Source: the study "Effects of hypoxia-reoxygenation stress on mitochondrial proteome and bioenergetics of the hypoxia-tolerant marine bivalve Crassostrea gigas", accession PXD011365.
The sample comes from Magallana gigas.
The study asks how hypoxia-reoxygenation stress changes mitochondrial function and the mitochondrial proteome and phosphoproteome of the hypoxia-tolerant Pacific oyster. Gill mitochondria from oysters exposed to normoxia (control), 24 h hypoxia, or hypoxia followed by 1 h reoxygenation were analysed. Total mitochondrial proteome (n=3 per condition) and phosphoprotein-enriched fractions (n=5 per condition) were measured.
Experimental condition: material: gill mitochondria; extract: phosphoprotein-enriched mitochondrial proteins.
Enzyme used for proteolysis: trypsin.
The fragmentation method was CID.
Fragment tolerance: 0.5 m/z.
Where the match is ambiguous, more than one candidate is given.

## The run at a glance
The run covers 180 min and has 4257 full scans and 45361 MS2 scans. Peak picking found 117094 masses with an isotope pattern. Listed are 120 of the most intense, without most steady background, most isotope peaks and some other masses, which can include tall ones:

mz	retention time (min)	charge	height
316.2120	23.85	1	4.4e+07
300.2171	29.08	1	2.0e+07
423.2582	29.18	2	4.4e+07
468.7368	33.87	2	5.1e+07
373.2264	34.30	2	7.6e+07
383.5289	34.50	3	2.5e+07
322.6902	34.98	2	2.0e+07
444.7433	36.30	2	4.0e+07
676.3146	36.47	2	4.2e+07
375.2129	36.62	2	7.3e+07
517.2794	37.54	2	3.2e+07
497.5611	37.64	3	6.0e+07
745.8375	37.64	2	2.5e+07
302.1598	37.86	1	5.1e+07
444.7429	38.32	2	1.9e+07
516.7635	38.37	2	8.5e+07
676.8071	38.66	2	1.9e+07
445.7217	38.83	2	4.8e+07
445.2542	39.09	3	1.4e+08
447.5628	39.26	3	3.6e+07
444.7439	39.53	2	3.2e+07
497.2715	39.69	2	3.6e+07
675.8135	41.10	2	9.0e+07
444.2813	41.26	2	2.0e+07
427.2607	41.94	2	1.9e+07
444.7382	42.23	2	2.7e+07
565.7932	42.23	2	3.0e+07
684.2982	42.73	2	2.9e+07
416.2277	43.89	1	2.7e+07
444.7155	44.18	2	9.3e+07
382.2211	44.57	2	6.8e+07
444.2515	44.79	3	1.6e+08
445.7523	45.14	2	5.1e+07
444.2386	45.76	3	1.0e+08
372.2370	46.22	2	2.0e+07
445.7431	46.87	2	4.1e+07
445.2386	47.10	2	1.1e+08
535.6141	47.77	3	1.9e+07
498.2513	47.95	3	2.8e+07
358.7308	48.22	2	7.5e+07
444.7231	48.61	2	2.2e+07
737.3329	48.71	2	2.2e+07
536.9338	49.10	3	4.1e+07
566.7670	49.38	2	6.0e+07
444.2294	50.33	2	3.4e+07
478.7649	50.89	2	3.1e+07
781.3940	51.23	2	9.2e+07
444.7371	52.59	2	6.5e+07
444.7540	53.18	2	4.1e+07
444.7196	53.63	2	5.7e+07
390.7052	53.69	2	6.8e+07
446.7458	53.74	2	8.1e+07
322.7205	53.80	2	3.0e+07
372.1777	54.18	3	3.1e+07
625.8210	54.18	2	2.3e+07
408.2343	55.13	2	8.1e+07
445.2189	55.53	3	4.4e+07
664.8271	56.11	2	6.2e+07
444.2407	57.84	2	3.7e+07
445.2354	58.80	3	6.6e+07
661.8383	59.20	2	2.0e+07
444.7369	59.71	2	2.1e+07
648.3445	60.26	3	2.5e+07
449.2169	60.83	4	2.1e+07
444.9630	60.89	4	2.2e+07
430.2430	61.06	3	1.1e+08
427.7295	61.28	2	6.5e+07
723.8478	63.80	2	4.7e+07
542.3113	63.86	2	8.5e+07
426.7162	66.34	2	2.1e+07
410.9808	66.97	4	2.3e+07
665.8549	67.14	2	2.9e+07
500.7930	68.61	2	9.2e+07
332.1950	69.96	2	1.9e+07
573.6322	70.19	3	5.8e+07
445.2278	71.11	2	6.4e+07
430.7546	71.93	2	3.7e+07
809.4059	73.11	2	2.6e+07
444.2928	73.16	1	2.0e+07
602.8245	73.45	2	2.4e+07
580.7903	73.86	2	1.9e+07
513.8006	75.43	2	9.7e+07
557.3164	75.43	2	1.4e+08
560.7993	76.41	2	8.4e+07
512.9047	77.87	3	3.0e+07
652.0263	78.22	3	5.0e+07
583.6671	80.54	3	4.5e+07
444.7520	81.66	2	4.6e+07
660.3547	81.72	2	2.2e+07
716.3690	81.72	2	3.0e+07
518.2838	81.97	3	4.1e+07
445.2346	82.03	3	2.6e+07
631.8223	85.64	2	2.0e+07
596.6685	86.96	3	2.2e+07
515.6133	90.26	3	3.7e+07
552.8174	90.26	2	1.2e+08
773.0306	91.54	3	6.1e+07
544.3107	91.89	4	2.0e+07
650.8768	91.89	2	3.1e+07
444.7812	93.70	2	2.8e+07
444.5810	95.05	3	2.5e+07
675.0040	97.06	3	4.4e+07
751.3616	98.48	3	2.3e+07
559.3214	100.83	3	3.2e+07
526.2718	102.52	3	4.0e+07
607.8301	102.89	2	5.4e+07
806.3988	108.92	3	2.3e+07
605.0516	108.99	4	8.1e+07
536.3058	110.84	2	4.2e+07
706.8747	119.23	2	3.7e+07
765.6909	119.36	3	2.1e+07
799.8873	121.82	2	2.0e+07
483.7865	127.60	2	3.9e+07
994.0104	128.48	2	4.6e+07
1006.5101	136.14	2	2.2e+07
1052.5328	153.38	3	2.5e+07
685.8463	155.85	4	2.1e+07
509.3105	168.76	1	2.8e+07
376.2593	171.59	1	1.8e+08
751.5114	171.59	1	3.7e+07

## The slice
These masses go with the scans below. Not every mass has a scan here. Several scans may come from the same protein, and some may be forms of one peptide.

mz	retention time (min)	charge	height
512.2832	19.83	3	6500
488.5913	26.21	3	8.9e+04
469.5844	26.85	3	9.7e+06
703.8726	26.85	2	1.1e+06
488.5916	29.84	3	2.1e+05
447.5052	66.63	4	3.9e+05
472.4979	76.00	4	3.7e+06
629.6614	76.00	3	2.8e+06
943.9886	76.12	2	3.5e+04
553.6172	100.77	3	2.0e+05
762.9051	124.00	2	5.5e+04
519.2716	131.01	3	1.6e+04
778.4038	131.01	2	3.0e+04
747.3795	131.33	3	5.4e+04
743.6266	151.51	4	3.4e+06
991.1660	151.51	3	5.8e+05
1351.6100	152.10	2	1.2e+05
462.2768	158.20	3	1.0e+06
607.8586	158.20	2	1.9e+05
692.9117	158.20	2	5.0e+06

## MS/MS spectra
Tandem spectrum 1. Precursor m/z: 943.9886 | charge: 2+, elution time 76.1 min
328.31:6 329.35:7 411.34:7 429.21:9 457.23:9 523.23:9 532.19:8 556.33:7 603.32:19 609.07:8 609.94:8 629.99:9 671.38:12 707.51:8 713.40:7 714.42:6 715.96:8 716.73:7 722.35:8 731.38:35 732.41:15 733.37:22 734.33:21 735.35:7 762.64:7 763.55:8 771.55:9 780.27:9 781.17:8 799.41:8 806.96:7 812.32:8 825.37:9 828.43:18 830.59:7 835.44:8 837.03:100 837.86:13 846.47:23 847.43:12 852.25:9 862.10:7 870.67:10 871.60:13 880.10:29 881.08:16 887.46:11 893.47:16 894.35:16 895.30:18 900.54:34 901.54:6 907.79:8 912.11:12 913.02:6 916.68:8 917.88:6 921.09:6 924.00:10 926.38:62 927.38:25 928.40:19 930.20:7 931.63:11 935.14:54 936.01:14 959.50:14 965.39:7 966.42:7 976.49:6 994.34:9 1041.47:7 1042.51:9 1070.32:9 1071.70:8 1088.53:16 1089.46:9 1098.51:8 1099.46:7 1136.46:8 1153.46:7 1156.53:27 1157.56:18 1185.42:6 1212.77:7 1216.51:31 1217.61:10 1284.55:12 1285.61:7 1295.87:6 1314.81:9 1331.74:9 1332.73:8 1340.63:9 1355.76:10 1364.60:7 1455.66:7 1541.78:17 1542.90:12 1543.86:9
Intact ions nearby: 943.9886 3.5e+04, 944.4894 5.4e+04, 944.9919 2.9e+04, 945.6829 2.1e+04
Proposed sequence: VDIEVDKEIDKAADQAK (99%)
What each peak is: a4 = 429.21, b4 = 457.23, y5 = 532.19, b5 = 556.33, y6 = 603.32, b6 = 671.38, y7-H2O = 713.40, y13(2+) = 715.96, y7 = 731.38, y7 iso1 = 732.41, b7 = 799.41, b15(2+) = 835.44, y15(2+) = 837.03, y8 = 846.47, y8 iso1 = 847.43, precursor-H2O(2+) = 935.14, y9 = 959.50, b9 = 1041.47, y10 = 1088.53, y10 iso1 = 1089.46, b10 = 1156.53, b10 iso1 = 1157.56, y11 = 1216.51, y11 iso1 = 1217.61, b11 = 1284.55, b11 iso1 = 1285.61, y12 = 1331.74, y12 iso1 = 1332.73, b12 = 1355.76, b14 = 1541.78, b14 iso1 = 1542.90

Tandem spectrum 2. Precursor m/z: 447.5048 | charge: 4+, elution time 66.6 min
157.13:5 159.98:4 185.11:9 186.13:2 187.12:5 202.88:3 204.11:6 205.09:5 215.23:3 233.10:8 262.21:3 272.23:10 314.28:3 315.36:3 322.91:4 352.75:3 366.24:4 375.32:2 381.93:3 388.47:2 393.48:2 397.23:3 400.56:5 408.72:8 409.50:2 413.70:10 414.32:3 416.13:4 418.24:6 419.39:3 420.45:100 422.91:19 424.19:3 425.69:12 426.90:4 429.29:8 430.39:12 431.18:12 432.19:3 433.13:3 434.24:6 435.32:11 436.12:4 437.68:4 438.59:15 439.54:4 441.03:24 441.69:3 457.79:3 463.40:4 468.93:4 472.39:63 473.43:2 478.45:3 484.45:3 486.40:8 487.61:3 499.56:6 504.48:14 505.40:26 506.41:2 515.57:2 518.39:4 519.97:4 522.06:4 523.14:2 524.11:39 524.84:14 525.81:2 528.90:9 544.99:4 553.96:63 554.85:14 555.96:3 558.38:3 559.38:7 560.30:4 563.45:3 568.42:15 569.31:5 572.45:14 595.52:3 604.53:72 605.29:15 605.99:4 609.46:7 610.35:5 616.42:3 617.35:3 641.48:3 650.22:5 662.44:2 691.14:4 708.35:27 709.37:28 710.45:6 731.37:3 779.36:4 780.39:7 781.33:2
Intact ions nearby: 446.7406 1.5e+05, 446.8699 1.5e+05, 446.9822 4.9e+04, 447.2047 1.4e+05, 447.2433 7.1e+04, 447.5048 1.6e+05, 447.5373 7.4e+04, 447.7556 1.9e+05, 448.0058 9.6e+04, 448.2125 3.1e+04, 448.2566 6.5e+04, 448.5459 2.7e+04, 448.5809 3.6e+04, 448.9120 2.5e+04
Proposed sequence: KILEC(cam)SLVTPEELKK (90%)
What each peak is: b7-H2O(2+) or y7-H2O(2+) = 413.70, y7(2+) or b7(2+) = 422.91, y11(3+) = 435.32, y8(2+) or b8(2+) = 472.39, y9(2+) = 528.90, y14(3+) = 553.96, y10(2+) = 572.45, b6 = 731.37

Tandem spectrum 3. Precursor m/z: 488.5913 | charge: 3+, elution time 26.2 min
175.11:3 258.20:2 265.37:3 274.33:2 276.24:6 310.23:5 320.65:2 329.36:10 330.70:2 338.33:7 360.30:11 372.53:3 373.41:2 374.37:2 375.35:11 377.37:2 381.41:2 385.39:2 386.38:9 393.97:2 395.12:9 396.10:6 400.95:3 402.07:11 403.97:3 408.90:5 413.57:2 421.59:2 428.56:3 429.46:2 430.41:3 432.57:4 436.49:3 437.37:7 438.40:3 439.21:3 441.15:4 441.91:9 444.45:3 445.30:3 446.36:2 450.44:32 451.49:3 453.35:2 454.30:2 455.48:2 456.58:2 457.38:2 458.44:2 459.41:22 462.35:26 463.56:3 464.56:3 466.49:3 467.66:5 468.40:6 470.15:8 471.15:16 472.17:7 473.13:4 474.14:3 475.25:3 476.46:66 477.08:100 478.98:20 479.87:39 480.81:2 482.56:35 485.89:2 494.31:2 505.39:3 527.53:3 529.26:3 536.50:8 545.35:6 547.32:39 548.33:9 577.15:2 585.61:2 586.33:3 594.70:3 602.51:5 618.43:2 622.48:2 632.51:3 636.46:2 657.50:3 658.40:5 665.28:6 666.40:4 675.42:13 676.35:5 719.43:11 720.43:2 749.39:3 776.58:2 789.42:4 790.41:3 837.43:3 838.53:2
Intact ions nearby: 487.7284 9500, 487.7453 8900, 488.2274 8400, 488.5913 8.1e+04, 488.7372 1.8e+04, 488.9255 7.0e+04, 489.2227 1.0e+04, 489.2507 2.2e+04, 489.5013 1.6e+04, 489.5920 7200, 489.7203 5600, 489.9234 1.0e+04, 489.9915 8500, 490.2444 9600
Proposed sequence: LEH(cam)GPPTQATVTR (50%) or LE(cam)HGPPTQATVTR (20%)
Same sequence; the site is what is uncertain.
What each peak is (first sequence): y2 = 276.24, y6-H2O(2+) = 329.36, y3 = 375.35, b7-H2O(2+) = 386.38, b7(2+) = 395.12, b8-H2O(2+) = 450.44, b8(2+) or y4-NH3 = 459.41, y4 = 476.46, y9-H2O(2+) = 477.08, precursor-H2O(3+) = 482.56, b10-H2O(2+) = 536.50, y5 = 547.32, y5 iso1 = 548.33, y6 = 675.42, y6 iso1 = 676.35, y7 = 776.58, b7 = 789.42

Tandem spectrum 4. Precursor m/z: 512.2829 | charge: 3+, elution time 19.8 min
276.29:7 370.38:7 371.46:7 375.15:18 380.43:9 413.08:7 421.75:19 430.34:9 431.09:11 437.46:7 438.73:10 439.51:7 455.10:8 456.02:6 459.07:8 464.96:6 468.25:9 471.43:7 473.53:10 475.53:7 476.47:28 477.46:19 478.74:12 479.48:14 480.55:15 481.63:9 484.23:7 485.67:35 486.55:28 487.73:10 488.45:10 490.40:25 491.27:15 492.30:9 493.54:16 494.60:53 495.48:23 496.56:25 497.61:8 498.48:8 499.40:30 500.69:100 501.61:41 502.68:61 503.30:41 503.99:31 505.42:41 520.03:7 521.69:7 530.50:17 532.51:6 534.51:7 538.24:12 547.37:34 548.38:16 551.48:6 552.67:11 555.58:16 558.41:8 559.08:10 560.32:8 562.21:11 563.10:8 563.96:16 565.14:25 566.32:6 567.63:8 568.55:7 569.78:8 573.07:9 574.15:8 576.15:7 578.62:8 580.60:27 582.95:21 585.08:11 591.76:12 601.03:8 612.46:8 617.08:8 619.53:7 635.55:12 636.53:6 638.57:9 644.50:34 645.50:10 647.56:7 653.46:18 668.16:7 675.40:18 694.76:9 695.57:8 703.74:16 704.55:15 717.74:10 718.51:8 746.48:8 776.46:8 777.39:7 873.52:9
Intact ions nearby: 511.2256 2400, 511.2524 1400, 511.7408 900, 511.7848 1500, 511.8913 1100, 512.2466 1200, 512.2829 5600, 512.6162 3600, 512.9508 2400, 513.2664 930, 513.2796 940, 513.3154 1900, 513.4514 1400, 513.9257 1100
Proposed sequence: KLEHGPPTQATVTR (99%)
What each peak is: y2 = 276.29, y3 = 375.15, b8(2+) = 431.09, y8(2+) = 437.46, y4 = 476.47, y9(2+) = 485.67, b9(2+) = 494.60, b10(2+) = 530.50, y5 = 547.37, y5 iso1 = 548.38, y11(2+) = 582.95, y12(2+) = 647.56, y6 = 675.40, y7 = 776.46, y8 = 873.52

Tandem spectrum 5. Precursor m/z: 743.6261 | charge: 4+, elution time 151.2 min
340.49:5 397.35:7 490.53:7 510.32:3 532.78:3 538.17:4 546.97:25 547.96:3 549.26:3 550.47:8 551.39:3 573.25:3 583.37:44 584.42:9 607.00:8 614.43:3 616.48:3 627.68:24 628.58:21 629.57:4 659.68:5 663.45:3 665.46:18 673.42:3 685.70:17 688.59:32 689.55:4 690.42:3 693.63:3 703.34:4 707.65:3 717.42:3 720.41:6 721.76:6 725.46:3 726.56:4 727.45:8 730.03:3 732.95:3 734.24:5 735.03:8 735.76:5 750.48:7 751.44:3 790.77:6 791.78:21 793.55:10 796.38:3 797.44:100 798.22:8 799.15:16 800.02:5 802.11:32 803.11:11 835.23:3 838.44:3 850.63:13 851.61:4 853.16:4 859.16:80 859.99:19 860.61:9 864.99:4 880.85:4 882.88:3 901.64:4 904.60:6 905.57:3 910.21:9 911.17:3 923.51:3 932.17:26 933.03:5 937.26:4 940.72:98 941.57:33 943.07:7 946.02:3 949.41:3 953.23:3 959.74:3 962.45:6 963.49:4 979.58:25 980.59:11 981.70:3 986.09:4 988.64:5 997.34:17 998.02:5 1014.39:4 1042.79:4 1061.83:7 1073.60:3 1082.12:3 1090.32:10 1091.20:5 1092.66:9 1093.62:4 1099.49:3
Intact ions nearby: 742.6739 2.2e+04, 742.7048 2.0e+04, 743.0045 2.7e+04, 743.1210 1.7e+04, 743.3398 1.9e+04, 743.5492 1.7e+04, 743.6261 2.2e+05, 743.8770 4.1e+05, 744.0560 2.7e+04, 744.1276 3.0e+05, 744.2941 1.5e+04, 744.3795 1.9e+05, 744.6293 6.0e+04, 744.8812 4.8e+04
Proposed sequence: KDPEIPLGELYNNIYIHPDPDYTVR (99%)
What each peak is: b10(2+) = 546.97, y9(2+) = 550.47, b5 = 583.37, b5 iso1 = 584.42, y15(3+) = 627.68, b12(2+) = 685.70, y11(2+) = 688.59, y6 = 750.48, y6 iso1 = 751.44, b7 = 793.55, y20(3+) = 797.44, b14(2+) = 799.15, y13(2+) = 802.11, b8 = 850.63, b8 iso1 = 851.61, y14(2+) = 859.16, y23(3+) = 910.21, y15(2+) = 940.72, b9 = 979.58, b9 iso1 = 980.59, y16(2+) = 997.34, y18(2+) = 1090.32, b10 = 1092.66, b10 iso1 = 1093.62, y9 = 1099.49

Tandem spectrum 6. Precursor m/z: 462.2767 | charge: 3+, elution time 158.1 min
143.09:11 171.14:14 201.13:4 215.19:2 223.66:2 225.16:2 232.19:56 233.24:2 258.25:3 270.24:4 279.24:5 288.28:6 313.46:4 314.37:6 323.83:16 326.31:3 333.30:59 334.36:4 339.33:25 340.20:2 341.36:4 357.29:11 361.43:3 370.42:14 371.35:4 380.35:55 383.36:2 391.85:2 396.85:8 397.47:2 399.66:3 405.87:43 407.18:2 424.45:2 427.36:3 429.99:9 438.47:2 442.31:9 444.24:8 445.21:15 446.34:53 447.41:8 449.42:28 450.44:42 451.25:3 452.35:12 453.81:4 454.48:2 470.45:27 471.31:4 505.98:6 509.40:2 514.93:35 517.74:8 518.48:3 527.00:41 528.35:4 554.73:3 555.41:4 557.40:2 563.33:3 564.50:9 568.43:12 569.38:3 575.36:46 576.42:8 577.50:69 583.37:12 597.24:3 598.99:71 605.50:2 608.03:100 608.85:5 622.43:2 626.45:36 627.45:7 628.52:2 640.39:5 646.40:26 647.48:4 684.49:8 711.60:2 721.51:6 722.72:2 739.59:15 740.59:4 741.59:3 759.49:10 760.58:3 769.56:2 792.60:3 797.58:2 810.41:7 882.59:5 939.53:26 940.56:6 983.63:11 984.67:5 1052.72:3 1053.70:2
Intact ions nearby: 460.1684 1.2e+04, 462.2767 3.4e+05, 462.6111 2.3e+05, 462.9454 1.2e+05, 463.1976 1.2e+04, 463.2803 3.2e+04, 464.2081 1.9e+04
Proposed sequence: GISVLGVLAELTGR (99%)
What each peak is: a2 = 143.09, b2 = 171.14, y2 = 232.19, b3 = 258.25, y6(2+) = 323.83, y3 = 333.30, b4-H2O = 339.33, b4 = 357.29, b8(2+) = 370.42, y7(2+) = 380.35, b9(2+) = 405.87, y8(2+) = 429.99, a5 = 442.31, y4 = 446.34, y4 iso1 = 447.41, y9-H2O(2+) = 449.42, b5-H2O = 452.35, b10(2+) or b5 = 470.45, y10(2+) = 514.93, b11(2+) = 527.00, y11(2+) = 564.50, b12-H2O(2+) = 568.43, y5 = 575.36, y5 iso1 = 576.42, b12(2+) = 577.50, y12(2+) = 608.03, b7 = 626.45, b7 iso1 = 627.45, y6 = 646.40, y6 iso1 = 647.48, b8-H2O = 721.51, b8 = 739.59, b8 iso1 = 740.59, y7 = 759.49, y7 iso1 = 760.58, b10 = 939.53, b10 iso1 = 940.56, b11 = 1052.72, b11 iso1 = 1053.70

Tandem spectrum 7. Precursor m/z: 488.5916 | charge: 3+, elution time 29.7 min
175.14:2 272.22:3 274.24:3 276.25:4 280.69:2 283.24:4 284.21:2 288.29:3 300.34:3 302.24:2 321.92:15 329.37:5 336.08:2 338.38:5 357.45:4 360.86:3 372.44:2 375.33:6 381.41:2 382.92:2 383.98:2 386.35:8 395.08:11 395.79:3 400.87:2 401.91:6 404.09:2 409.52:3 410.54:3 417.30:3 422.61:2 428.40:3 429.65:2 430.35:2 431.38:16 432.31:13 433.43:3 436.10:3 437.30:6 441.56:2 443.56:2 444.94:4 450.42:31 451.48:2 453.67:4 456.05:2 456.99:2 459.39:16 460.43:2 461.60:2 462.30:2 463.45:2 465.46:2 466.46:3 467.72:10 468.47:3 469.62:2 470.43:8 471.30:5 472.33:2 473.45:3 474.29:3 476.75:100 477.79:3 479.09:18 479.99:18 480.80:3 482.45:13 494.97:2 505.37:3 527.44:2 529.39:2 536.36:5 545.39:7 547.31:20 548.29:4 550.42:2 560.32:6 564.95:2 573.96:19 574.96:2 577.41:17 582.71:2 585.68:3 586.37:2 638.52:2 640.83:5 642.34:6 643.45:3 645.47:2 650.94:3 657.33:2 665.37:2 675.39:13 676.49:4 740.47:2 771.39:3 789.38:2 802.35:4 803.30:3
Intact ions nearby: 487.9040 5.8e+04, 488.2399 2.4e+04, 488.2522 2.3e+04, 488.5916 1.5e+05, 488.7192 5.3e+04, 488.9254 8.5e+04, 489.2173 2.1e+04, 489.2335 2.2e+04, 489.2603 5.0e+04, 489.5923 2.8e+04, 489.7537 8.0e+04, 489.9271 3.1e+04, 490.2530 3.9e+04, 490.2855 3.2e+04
Relative to scan 4, the neutral mass is about 71.07 Da lighter. The peaks in common include scan 4's y2, y3, y5 and y6. Moved by the same mass, divided by the ion's charge: scan 4's b8(2+) to 395.08 (b7(2+) here).
Proposed sequence: LE(cam)HGPPTQATVTR (55%) or LEH(cam)GPPTQATVTR (15%)
Same sequence; the site is what is uncertain.
What each peak is (first sequence): y2 = 276.25, b2 = 300.34, y3 = 375.33, b7(2+) = 395.08, b8-H2O(2+) = 450.42, b8(2+) or y4-NH3 = 459.39, y9-H2O(2+) or y4 = 476.75, y5 = 547.31, y5 iso1 = 548.29, y11-H2O(2+) = 573.96, y6 = 675.39, y6 iso1 = 676.49

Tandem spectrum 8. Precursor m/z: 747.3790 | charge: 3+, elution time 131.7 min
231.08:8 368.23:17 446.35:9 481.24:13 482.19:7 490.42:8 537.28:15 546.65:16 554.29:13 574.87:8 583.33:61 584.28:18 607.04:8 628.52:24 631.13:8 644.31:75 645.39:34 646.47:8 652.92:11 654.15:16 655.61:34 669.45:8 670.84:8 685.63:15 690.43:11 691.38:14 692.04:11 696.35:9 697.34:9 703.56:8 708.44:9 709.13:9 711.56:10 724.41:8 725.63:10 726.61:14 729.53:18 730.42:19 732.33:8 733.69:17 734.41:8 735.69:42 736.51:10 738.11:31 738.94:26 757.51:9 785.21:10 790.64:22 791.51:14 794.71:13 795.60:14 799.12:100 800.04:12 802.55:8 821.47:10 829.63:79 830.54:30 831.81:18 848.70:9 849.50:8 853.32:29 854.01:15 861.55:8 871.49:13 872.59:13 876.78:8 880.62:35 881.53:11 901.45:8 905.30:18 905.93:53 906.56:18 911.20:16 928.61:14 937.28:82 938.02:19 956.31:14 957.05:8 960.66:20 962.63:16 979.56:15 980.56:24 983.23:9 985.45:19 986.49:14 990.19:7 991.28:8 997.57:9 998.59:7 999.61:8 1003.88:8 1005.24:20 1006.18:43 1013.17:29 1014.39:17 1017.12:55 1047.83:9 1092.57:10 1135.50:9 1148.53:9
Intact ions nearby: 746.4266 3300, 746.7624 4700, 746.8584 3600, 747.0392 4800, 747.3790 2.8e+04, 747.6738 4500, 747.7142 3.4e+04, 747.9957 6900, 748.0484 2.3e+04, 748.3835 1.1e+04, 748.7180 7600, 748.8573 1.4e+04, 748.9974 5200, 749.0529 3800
Relative to scan 5, this peptide measures about 731.36 Da lighter. Shared peaks include that scan's b5, b9, b10, b12(2+) and b14(2+). Shifted by that mass, divided by the ion's charge: scan 5's y9 to 368.23 (y3 here), y15(2+) to 574.87 (y9(2+) here), y18(2+) to 724.41 (y12(2+) here).
Proposed sequence: KDPEIPLGELYNNIYIHPD (99%)
What each peak is: y2 = 231.08, y3 = 368.23, y4 = 481.24, b9(2+) = 490.42, y9(2+) = 574.87, b5 = 583.33, b5 iso1 = 584.28, b11(2+) = 628.52, y10(2+) = 631.13, y5 = 644.31, y5 iso1 = 645.39, b17(3+) = 670.84, b12(2+) = 685.63, y12(2+) = 724.41, y6 = 757.51, b14(2+) = 799.12, y14(2+) = 829.63, y7 = 871.49, b15(2+) = 880.62, b16(2+) = 937.28, b9 = 979.56, y8 = 985.45, y8 iso1 = 986.49, y17-H2O(2+) = 990.19, b10 = 1092.57, y9 = 1148.53

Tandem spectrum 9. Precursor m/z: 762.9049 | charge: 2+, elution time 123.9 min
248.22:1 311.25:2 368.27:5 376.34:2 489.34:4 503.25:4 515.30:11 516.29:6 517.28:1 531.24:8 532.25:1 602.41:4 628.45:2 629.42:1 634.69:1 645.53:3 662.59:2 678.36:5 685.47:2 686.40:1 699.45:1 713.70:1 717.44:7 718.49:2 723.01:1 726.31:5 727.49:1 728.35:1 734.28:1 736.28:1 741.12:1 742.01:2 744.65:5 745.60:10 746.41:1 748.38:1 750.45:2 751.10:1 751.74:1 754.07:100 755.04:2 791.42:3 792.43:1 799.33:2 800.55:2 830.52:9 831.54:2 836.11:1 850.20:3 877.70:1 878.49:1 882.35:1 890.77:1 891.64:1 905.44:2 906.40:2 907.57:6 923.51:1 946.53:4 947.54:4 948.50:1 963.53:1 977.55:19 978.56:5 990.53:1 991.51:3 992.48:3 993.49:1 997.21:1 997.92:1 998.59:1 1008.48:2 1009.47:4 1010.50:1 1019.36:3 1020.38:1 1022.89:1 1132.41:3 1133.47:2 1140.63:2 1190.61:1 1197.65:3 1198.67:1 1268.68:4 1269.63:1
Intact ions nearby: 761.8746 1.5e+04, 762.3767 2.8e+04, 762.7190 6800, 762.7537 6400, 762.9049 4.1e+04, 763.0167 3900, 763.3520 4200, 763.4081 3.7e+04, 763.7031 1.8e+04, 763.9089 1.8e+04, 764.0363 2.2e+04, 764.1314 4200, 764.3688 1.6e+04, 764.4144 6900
Proposed sequence: QQAGYFLDILQTK (99%)
What each peak is: b3-NH3 = 311.25, b4-NH3 = 368.27, y3 = 376.34, y4 = 489.34, b5-NH3 = 531.24, b5-NH3 iso1 = 532.25, y5 = 602.41, b6-NH3 = 678.36, y6 = 717.44, y6 iso1 = 718.49, precursor-H2O(2+) = 754.07, b7-NH3 = 791.42, b7-NH3 iso1 = 792.43, y7 = 830.52, y7 iso1 = 831.54, b8-H2O = 905.44, y8 = 977.55, y8 iso1 = 978.56, y9 = 1140.63, y10 = 1197.65, y10 iso1 = 1198.67, y11 = 1268.68, y11 iso1 = 1269.63

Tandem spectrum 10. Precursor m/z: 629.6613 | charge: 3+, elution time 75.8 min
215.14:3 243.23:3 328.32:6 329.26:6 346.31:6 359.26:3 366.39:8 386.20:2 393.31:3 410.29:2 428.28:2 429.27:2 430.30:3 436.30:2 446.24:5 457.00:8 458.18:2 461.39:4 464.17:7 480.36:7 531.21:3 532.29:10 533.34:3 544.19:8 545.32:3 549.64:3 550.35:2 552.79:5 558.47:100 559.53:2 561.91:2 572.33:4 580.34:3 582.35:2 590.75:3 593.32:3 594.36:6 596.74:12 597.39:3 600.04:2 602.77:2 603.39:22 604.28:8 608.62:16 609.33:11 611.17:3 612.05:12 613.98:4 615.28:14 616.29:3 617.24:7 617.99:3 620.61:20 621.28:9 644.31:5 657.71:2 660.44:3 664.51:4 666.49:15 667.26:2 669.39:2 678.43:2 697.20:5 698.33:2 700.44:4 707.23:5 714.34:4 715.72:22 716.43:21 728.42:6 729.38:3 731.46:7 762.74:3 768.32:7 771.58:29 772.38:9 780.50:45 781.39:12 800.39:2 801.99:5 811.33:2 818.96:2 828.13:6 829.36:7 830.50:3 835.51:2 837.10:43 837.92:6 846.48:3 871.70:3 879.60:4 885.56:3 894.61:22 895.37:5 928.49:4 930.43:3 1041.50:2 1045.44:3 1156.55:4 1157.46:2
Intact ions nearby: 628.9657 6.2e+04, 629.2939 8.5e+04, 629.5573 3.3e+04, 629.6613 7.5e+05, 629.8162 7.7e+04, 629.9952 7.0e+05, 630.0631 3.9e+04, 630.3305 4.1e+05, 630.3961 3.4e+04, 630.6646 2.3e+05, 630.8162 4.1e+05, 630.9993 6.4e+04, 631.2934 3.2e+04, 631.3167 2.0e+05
The same neutral mass as scan 1, at another charge and at about the same time. Shared peaks include that scan's b9, b10, y5, y6, y7, y8, y13(2+) and y15(2+).
Proposed sequence: VDIEVDKEIDKAADQAK (99%)
What each peak is: b2 = 215.14, y3 = 346.31, y7(2+) = 366.39, y4 = 461.39, y5 = 532.29, y5 iso1 = 533.34, y15(3+) = 558.47, y16(3+) = 596.74, y6 = 603.39, y6 iso1 = 604.28, y11(2+) = 608.62, y12(2+) = 666.49, y13(2+) = 715.72, y7 = 731.46, b14(2+) or y14-H2O(2+) = 771.58, y14(2+) = 780.50, y15(2+) = 837.10, y8 = 846.48, y16(2+) = 894.61, b8 = 928.49, b9 = 1041.50, b10 = 1156.55, b10 iso1 = 1157.46

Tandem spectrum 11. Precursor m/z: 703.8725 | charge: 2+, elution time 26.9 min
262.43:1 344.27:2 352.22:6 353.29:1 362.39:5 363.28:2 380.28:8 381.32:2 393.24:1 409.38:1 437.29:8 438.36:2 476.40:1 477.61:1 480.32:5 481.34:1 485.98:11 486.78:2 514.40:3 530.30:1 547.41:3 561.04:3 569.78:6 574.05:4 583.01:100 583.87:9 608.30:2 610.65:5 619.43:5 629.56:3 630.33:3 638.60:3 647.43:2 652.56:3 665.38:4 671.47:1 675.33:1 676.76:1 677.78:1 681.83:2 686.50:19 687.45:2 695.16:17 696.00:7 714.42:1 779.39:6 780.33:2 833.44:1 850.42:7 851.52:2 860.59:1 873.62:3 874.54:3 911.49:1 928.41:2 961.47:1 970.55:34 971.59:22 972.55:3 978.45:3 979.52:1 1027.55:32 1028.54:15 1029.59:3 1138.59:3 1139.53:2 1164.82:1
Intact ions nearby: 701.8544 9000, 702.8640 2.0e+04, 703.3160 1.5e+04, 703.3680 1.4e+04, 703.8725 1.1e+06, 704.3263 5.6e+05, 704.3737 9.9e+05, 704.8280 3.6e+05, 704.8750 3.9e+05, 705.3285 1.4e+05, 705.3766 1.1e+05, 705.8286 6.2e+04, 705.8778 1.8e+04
Relative to scan 4, this peptide measures about 128.10 Da lighter. Recurring here: scan 4's y5, y8, y9(2+), y11(2+) and y12(2+).
Proposed sequence: LEHGPPTQATVTR (99%)
What each peak is: a3 = 352.22, b3-H2O = 362.39, b3-H2O iso1 = 363.28, b3 = 380.28, b3 iso1 = 381.32, b4 = 437.29, b4 iso1 = 438.36, y9(2+) = 485.98, y10(2+) = 514.40, y5 = 547.41, y11(2+) = 583.01, y12(2+) = 647.43, precursor-H2O(2+) = 695.16, y8 = 873.62, y9 = 970.55, y9 iso1 = 971.59, y10 = 1027.55, y10 iso1 = 1028.54

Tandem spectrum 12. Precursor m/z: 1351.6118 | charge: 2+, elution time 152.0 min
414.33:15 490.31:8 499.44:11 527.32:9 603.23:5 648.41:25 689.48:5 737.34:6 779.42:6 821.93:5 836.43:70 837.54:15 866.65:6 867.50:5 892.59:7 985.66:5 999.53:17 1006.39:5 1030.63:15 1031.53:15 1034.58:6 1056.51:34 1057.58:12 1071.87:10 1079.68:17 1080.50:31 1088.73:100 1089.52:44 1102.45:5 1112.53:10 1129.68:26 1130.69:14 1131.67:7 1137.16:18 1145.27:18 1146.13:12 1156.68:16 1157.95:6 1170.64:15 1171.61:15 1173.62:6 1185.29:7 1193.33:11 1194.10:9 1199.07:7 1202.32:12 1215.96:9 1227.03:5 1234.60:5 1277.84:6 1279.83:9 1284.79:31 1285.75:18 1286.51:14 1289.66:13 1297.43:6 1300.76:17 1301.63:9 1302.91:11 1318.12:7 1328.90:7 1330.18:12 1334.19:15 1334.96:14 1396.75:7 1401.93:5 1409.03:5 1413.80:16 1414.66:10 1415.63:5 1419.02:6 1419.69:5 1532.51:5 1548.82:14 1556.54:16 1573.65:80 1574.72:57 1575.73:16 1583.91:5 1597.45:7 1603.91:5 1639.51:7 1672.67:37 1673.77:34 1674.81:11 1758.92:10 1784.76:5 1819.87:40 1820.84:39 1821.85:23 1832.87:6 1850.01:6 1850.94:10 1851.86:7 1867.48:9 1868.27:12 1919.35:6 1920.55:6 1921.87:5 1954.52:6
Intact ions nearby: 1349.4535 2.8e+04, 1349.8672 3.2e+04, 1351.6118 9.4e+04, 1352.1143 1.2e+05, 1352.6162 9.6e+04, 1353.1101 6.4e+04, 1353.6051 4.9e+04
Proposed sequence: LWNLPC(cam)VFVC(cam)ENNGYGMGTSVER (99%)
What each peak is: b3 = 414.33, y4 = 490.31, a4 = 499.44, b4 = 527.32, y6 = 648.41, y7 = 779.42, y8 = 836.43, y8 iso1 = 837.54, y9 = 999.53, b8 = 1030.63, y10 = 1056.51, y10 iso1 = 1057.58, y19-H2O(2+) = 1079.68, y19(2+) = 1088.73, b9-NH3 = 1112.53, b9 = 1129.68, b9 iso1 = 1130.69, y20(2+) = 1145.27, y11 = 1170.64, y21-H2O(2+) = 1193.33, y21(2+) = 1202.32, y12 = 1284.79, y12 iso1 = 1285.75, b10 = 1289.66, y13-NH3 = 1396.75, y13 = 1413.80, y13 iso1 = 1414.66, y14 = 1573.65, y14 iso1 = 1574.72, y15 = 1672.67, y15 iso1 = 1673.77, y16 = 1819.87, y16 iso1 = 1820.84, b15-NH3 = 1850.01

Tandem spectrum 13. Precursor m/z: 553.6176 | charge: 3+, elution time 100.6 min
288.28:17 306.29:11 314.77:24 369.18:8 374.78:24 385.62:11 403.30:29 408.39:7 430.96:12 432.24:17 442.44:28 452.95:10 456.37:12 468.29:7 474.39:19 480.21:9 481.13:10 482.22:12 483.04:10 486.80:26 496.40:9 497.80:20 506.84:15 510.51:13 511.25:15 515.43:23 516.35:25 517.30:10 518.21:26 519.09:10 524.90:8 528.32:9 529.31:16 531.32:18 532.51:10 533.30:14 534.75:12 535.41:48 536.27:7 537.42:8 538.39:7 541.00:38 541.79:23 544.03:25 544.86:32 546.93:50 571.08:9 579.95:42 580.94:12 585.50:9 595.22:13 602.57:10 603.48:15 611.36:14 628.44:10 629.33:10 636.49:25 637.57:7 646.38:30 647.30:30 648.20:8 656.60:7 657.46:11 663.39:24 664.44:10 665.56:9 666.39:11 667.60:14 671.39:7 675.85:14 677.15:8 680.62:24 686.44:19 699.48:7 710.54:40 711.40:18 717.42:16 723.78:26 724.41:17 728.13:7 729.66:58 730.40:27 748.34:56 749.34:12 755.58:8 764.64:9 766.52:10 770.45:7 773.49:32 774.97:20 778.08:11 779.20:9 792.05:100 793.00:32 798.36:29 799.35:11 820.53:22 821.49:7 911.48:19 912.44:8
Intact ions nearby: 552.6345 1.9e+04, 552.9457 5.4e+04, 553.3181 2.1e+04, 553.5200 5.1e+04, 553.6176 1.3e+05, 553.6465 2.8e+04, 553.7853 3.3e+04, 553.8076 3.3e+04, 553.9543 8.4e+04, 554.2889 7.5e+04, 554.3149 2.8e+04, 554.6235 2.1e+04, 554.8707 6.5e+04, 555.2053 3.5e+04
Proposed sequence: ISVFHDVITEDDLR (99%)
What each peak is: y2 = 288.28, y3 = 403.30, b8(2+) = 456.37, b9(2+) = 506.84, y4 = 518.21, y4 iso1 = 519.09, y5 = 647.30, y5 iso1 = 648.20, y11(2+) = 680.62, b12(2+) = 686.44, b6 = 699.48, y12(2+) = 729.66, y6 = 748.34, y6 iso1 = 749.34, y13(2+) = 773.49, b7 = 798.36, b7 iso1 = 799.35, b8 = 911.48, b8 iso1 = 912.44

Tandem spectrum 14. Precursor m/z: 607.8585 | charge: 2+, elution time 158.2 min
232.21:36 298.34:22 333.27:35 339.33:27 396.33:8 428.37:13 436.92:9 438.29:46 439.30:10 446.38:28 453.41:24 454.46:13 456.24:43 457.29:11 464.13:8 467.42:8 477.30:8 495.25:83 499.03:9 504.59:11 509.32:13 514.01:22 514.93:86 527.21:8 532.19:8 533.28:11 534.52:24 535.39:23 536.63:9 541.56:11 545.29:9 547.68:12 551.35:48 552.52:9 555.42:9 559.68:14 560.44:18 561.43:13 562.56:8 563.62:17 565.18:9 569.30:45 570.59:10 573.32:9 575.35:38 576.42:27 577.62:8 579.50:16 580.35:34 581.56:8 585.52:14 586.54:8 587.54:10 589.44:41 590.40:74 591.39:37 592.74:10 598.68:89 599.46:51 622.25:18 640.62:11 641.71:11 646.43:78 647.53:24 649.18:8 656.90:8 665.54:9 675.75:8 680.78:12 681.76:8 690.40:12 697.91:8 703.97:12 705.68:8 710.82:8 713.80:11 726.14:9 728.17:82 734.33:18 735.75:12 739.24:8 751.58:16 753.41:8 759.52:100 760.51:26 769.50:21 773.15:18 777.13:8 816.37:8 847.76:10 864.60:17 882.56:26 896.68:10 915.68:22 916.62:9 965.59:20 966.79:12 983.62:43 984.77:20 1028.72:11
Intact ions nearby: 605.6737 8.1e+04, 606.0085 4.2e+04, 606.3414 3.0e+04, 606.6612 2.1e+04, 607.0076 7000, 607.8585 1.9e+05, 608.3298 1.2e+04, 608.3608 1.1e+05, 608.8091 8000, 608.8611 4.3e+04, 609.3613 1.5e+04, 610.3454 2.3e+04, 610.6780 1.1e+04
Relative to scan 6, this peptide measures about 170.11 Da lighter. The two peak together, so the shorter may have broken off the longer in the ion source. The peaks in common include scan 6's y2, y3, y4, y5, y6, y7 and y10(2+). Shifted by that mass: that scan's b7 to 456.24 (b5 here), b8 to 569.30 (b6 here), b10 to 769.50 (b8 here), b11 to 882.56 (b9 here).
Proposed sequence: SVLGVLAELTGR (99%)
What each peak is: y2 = 232.21, y3 = 333.27, b4-H2O = 339.33, a5 = 428.37, b5-H2O = 438.29, b5-H2O iso1 = 439.30, y4 = 446.38, b5 = 456.24, b5 iso1 = 457.29, y10(2+) = 514.93, b6 = 569.30, y5 = 575.35, precursor-H2O(2+) = 598.68, y6 = 646.43, y6 iso1 = 647.53, y7 = 759.52, y7 iso1 = 760.51, b8 = 769.50, b9-H2O = 864.60, b9 = 882.56, y9 = 915.68, y9 iso1 = 916.62, b10-H2O = 965.59, b10-H2O iso1 = 966.79, b10 = 983.62, b10 iso1 = 984.77, y10 = 1028.72

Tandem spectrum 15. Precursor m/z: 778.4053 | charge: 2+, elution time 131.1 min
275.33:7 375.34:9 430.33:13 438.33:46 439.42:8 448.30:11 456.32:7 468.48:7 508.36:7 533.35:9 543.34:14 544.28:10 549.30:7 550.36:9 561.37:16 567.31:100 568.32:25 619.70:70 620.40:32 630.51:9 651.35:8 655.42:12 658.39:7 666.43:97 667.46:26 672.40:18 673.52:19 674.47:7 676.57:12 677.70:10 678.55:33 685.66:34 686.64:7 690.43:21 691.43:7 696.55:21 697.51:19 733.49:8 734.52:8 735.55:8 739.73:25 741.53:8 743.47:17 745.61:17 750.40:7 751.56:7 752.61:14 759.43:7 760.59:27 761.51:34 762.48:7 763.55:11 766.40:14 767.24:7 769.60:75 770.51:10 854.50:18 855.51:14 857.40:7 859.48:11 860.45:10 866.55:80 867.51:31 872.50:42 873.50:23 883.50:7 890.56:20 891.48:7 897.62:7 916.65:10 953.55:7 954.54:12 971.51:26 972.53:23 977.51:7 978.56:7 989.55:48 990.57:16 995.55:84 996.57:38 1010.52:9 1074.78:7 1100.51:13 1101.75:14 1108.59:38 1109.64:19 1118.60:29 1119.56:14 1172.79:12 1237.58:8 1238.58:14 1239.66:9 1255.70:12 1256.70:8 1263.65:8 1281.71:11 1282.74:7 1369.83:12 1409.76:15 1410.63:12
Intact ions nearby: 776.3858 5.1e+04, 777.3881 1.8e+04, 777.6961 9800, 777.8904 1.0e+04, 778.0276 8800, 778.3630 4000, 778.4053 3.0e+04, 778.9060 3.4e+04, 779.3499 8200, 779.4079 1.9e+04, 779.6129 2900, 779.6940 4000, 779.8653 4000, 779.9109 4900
Proposed sequence: SVNFLESIVEYQK (99%)
What each peak is: y2 = 275.33, b4-H2O = 430.33, y3 = 438.33, y3 iso1 = 439.42, b4 = 448.30, a5 = 533.35, b5-H2O = 543.34, y4-H2O = 549.30, b5 = 561.37, y4 = 567.31, y4 iso1 = 568.32, y5 = 666.43, y5 iso1 = 667.46, b6-H2O = 672.40, y11(2+) = 685.66, b6 = 690.43, b6 iso1 = 691.43, b7-H2O = 759.43, precursor-H2O(2+) = 769.60, y7 = 866.55, y7 iso1 = 867.51, b8-H2O = 872.50, b8 = 890.56, b8 iso1 = 891.48, b9-H2O = 971.51, y8-H2O = 977.51, b9 = 989.55, b9 iso1 = 990.57, y8 = 995.55, y8 iso1 = 996.57, b10-H2O = 1100.51, y9 = 1108.59, y9 iso1 = 1109.64, b10 = 1118.60, b10 iso1 = 1119.56, y10 = 1255.70, y10 iso1 = 1256.70, b11-H2O = 1263.65, b11 = 1281.71, b11 iso1 = 1282.74, y11 = 1369.83, b12 = 1409.76, b12 iso1 = 1410.63

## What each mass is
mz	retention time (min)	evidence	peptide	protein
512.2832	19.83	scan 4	KLEHGPPTQATVTR	pyruvate dehydrogenase (acetyl-transferring) (K1QI11)
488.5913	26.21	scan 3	LEH(cam)GPPTQATVTR (uncertain)	pyruvate dehydrogenase (acetyl-transferring) (K1QI11), if the peptide is right
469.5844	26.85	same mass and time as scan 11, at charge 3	LEHGPPTQATVTR	pyruvate dehydrogenase (acetyl-transferring) (K1QI11)
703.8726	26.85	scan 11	LEHGPPTQATVTR	pyruvate dehydrogenase (acetyl-transferring) (K1QI11)
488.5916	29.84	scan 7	LE(cam)HGPPTQATVTR (uncertain)	pyruvate dehydrogenase (acetyl-transferring) (K1QI11), if the peptide is right
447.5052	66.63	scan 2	KILEC(cam)SLVTPEELKK	a variant or close relative of pyruvate dehydrogenase (acetyl-transferring) (K1QI11)
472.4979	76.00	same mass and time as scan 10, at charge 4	VDIEVDKEIDKAADQAK	pyruvate dehydrogenase (acetyl-transferring) (K1QI11)
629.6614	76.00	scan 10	VDIEVDKEIDKAADQAK	pyruvate dehydrogenase (acetyl-transferring) (K1QI11)
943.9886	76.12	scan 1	VDIEVDKEIDKAADQAK	pyruvate dehydrogenase (acetyl-transferring) (K1QI11)
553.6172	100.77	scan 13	ISVFHDVITEDDLR	Prolyl 4-hydroxylase N-terminal domain-containing protein (A0A8W8LEK0)
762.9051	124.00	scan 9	QQAGYFLDILQTK	CARD domain-containing protein (A0A8W8MTP2)
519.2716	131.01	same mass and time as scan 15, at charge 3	SVNFLESIVEYQK	CARD domain-containing protein (A0A8W8MTP2)
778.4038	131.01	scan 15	SVNFLESIVEYQK	CARD domain-containing protein (A0A8W8MTP2)
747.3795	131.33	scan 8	KDPEIPLGELYNNIYIHPD	pyruvate dehydrogenase (acetyl-transferring) (K1QI11)
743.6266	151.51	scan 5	KDPEIPLGELYNNIYIHPDPDYTVR	pyruvate dehydrogenase (acetyl-transferring) (K1QI11)
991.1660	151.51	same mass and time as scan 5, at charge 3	KDPEIPLGELYNNIYIHPDPDYTVR	pyruvate dehydrogenase (acetyl-transferring) (K1QI11)
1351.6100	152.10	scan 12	LWNLPC(cam)VFVC(cam)ENNGYGMGTSVER	pyruvate dehydrogenase (acetyl-transferring) (K1QI11)
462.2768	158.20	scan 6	GISVLGVLAELTGR	a variant or close relative of pyruvate dehydrogenase (acetyl-transferring) (K1QI11)
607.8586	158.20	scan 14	SVLGVLAELTGR	a variant or close relative of pyruvate dehydrogenase (acetyl-transferring) (K1QI11)
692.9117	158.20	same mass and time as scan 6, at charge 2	GISVLGVLAELTGR	a variant or close relative of pyruvate dehydrogenase (acetyl-transferring) (K1QI11)

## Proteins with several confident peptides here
- Scans 1, 2, 4, 5, 6, 8, 10, 11, 12 and 14: 9 peptides of pyruvate dehydrogenase (acetyl-transferring) (CGI_10004181, K1QI11, Magallana gigas) or of its close relatives. Scans 3 and 7 may belong here too.
- Scans 9 and 15: 2 peptides of CARD domain-containing protein (A0A8W8MTP2, Magallana gigas). These scans cover residues 56-68 and 195-207 of its 937 residues.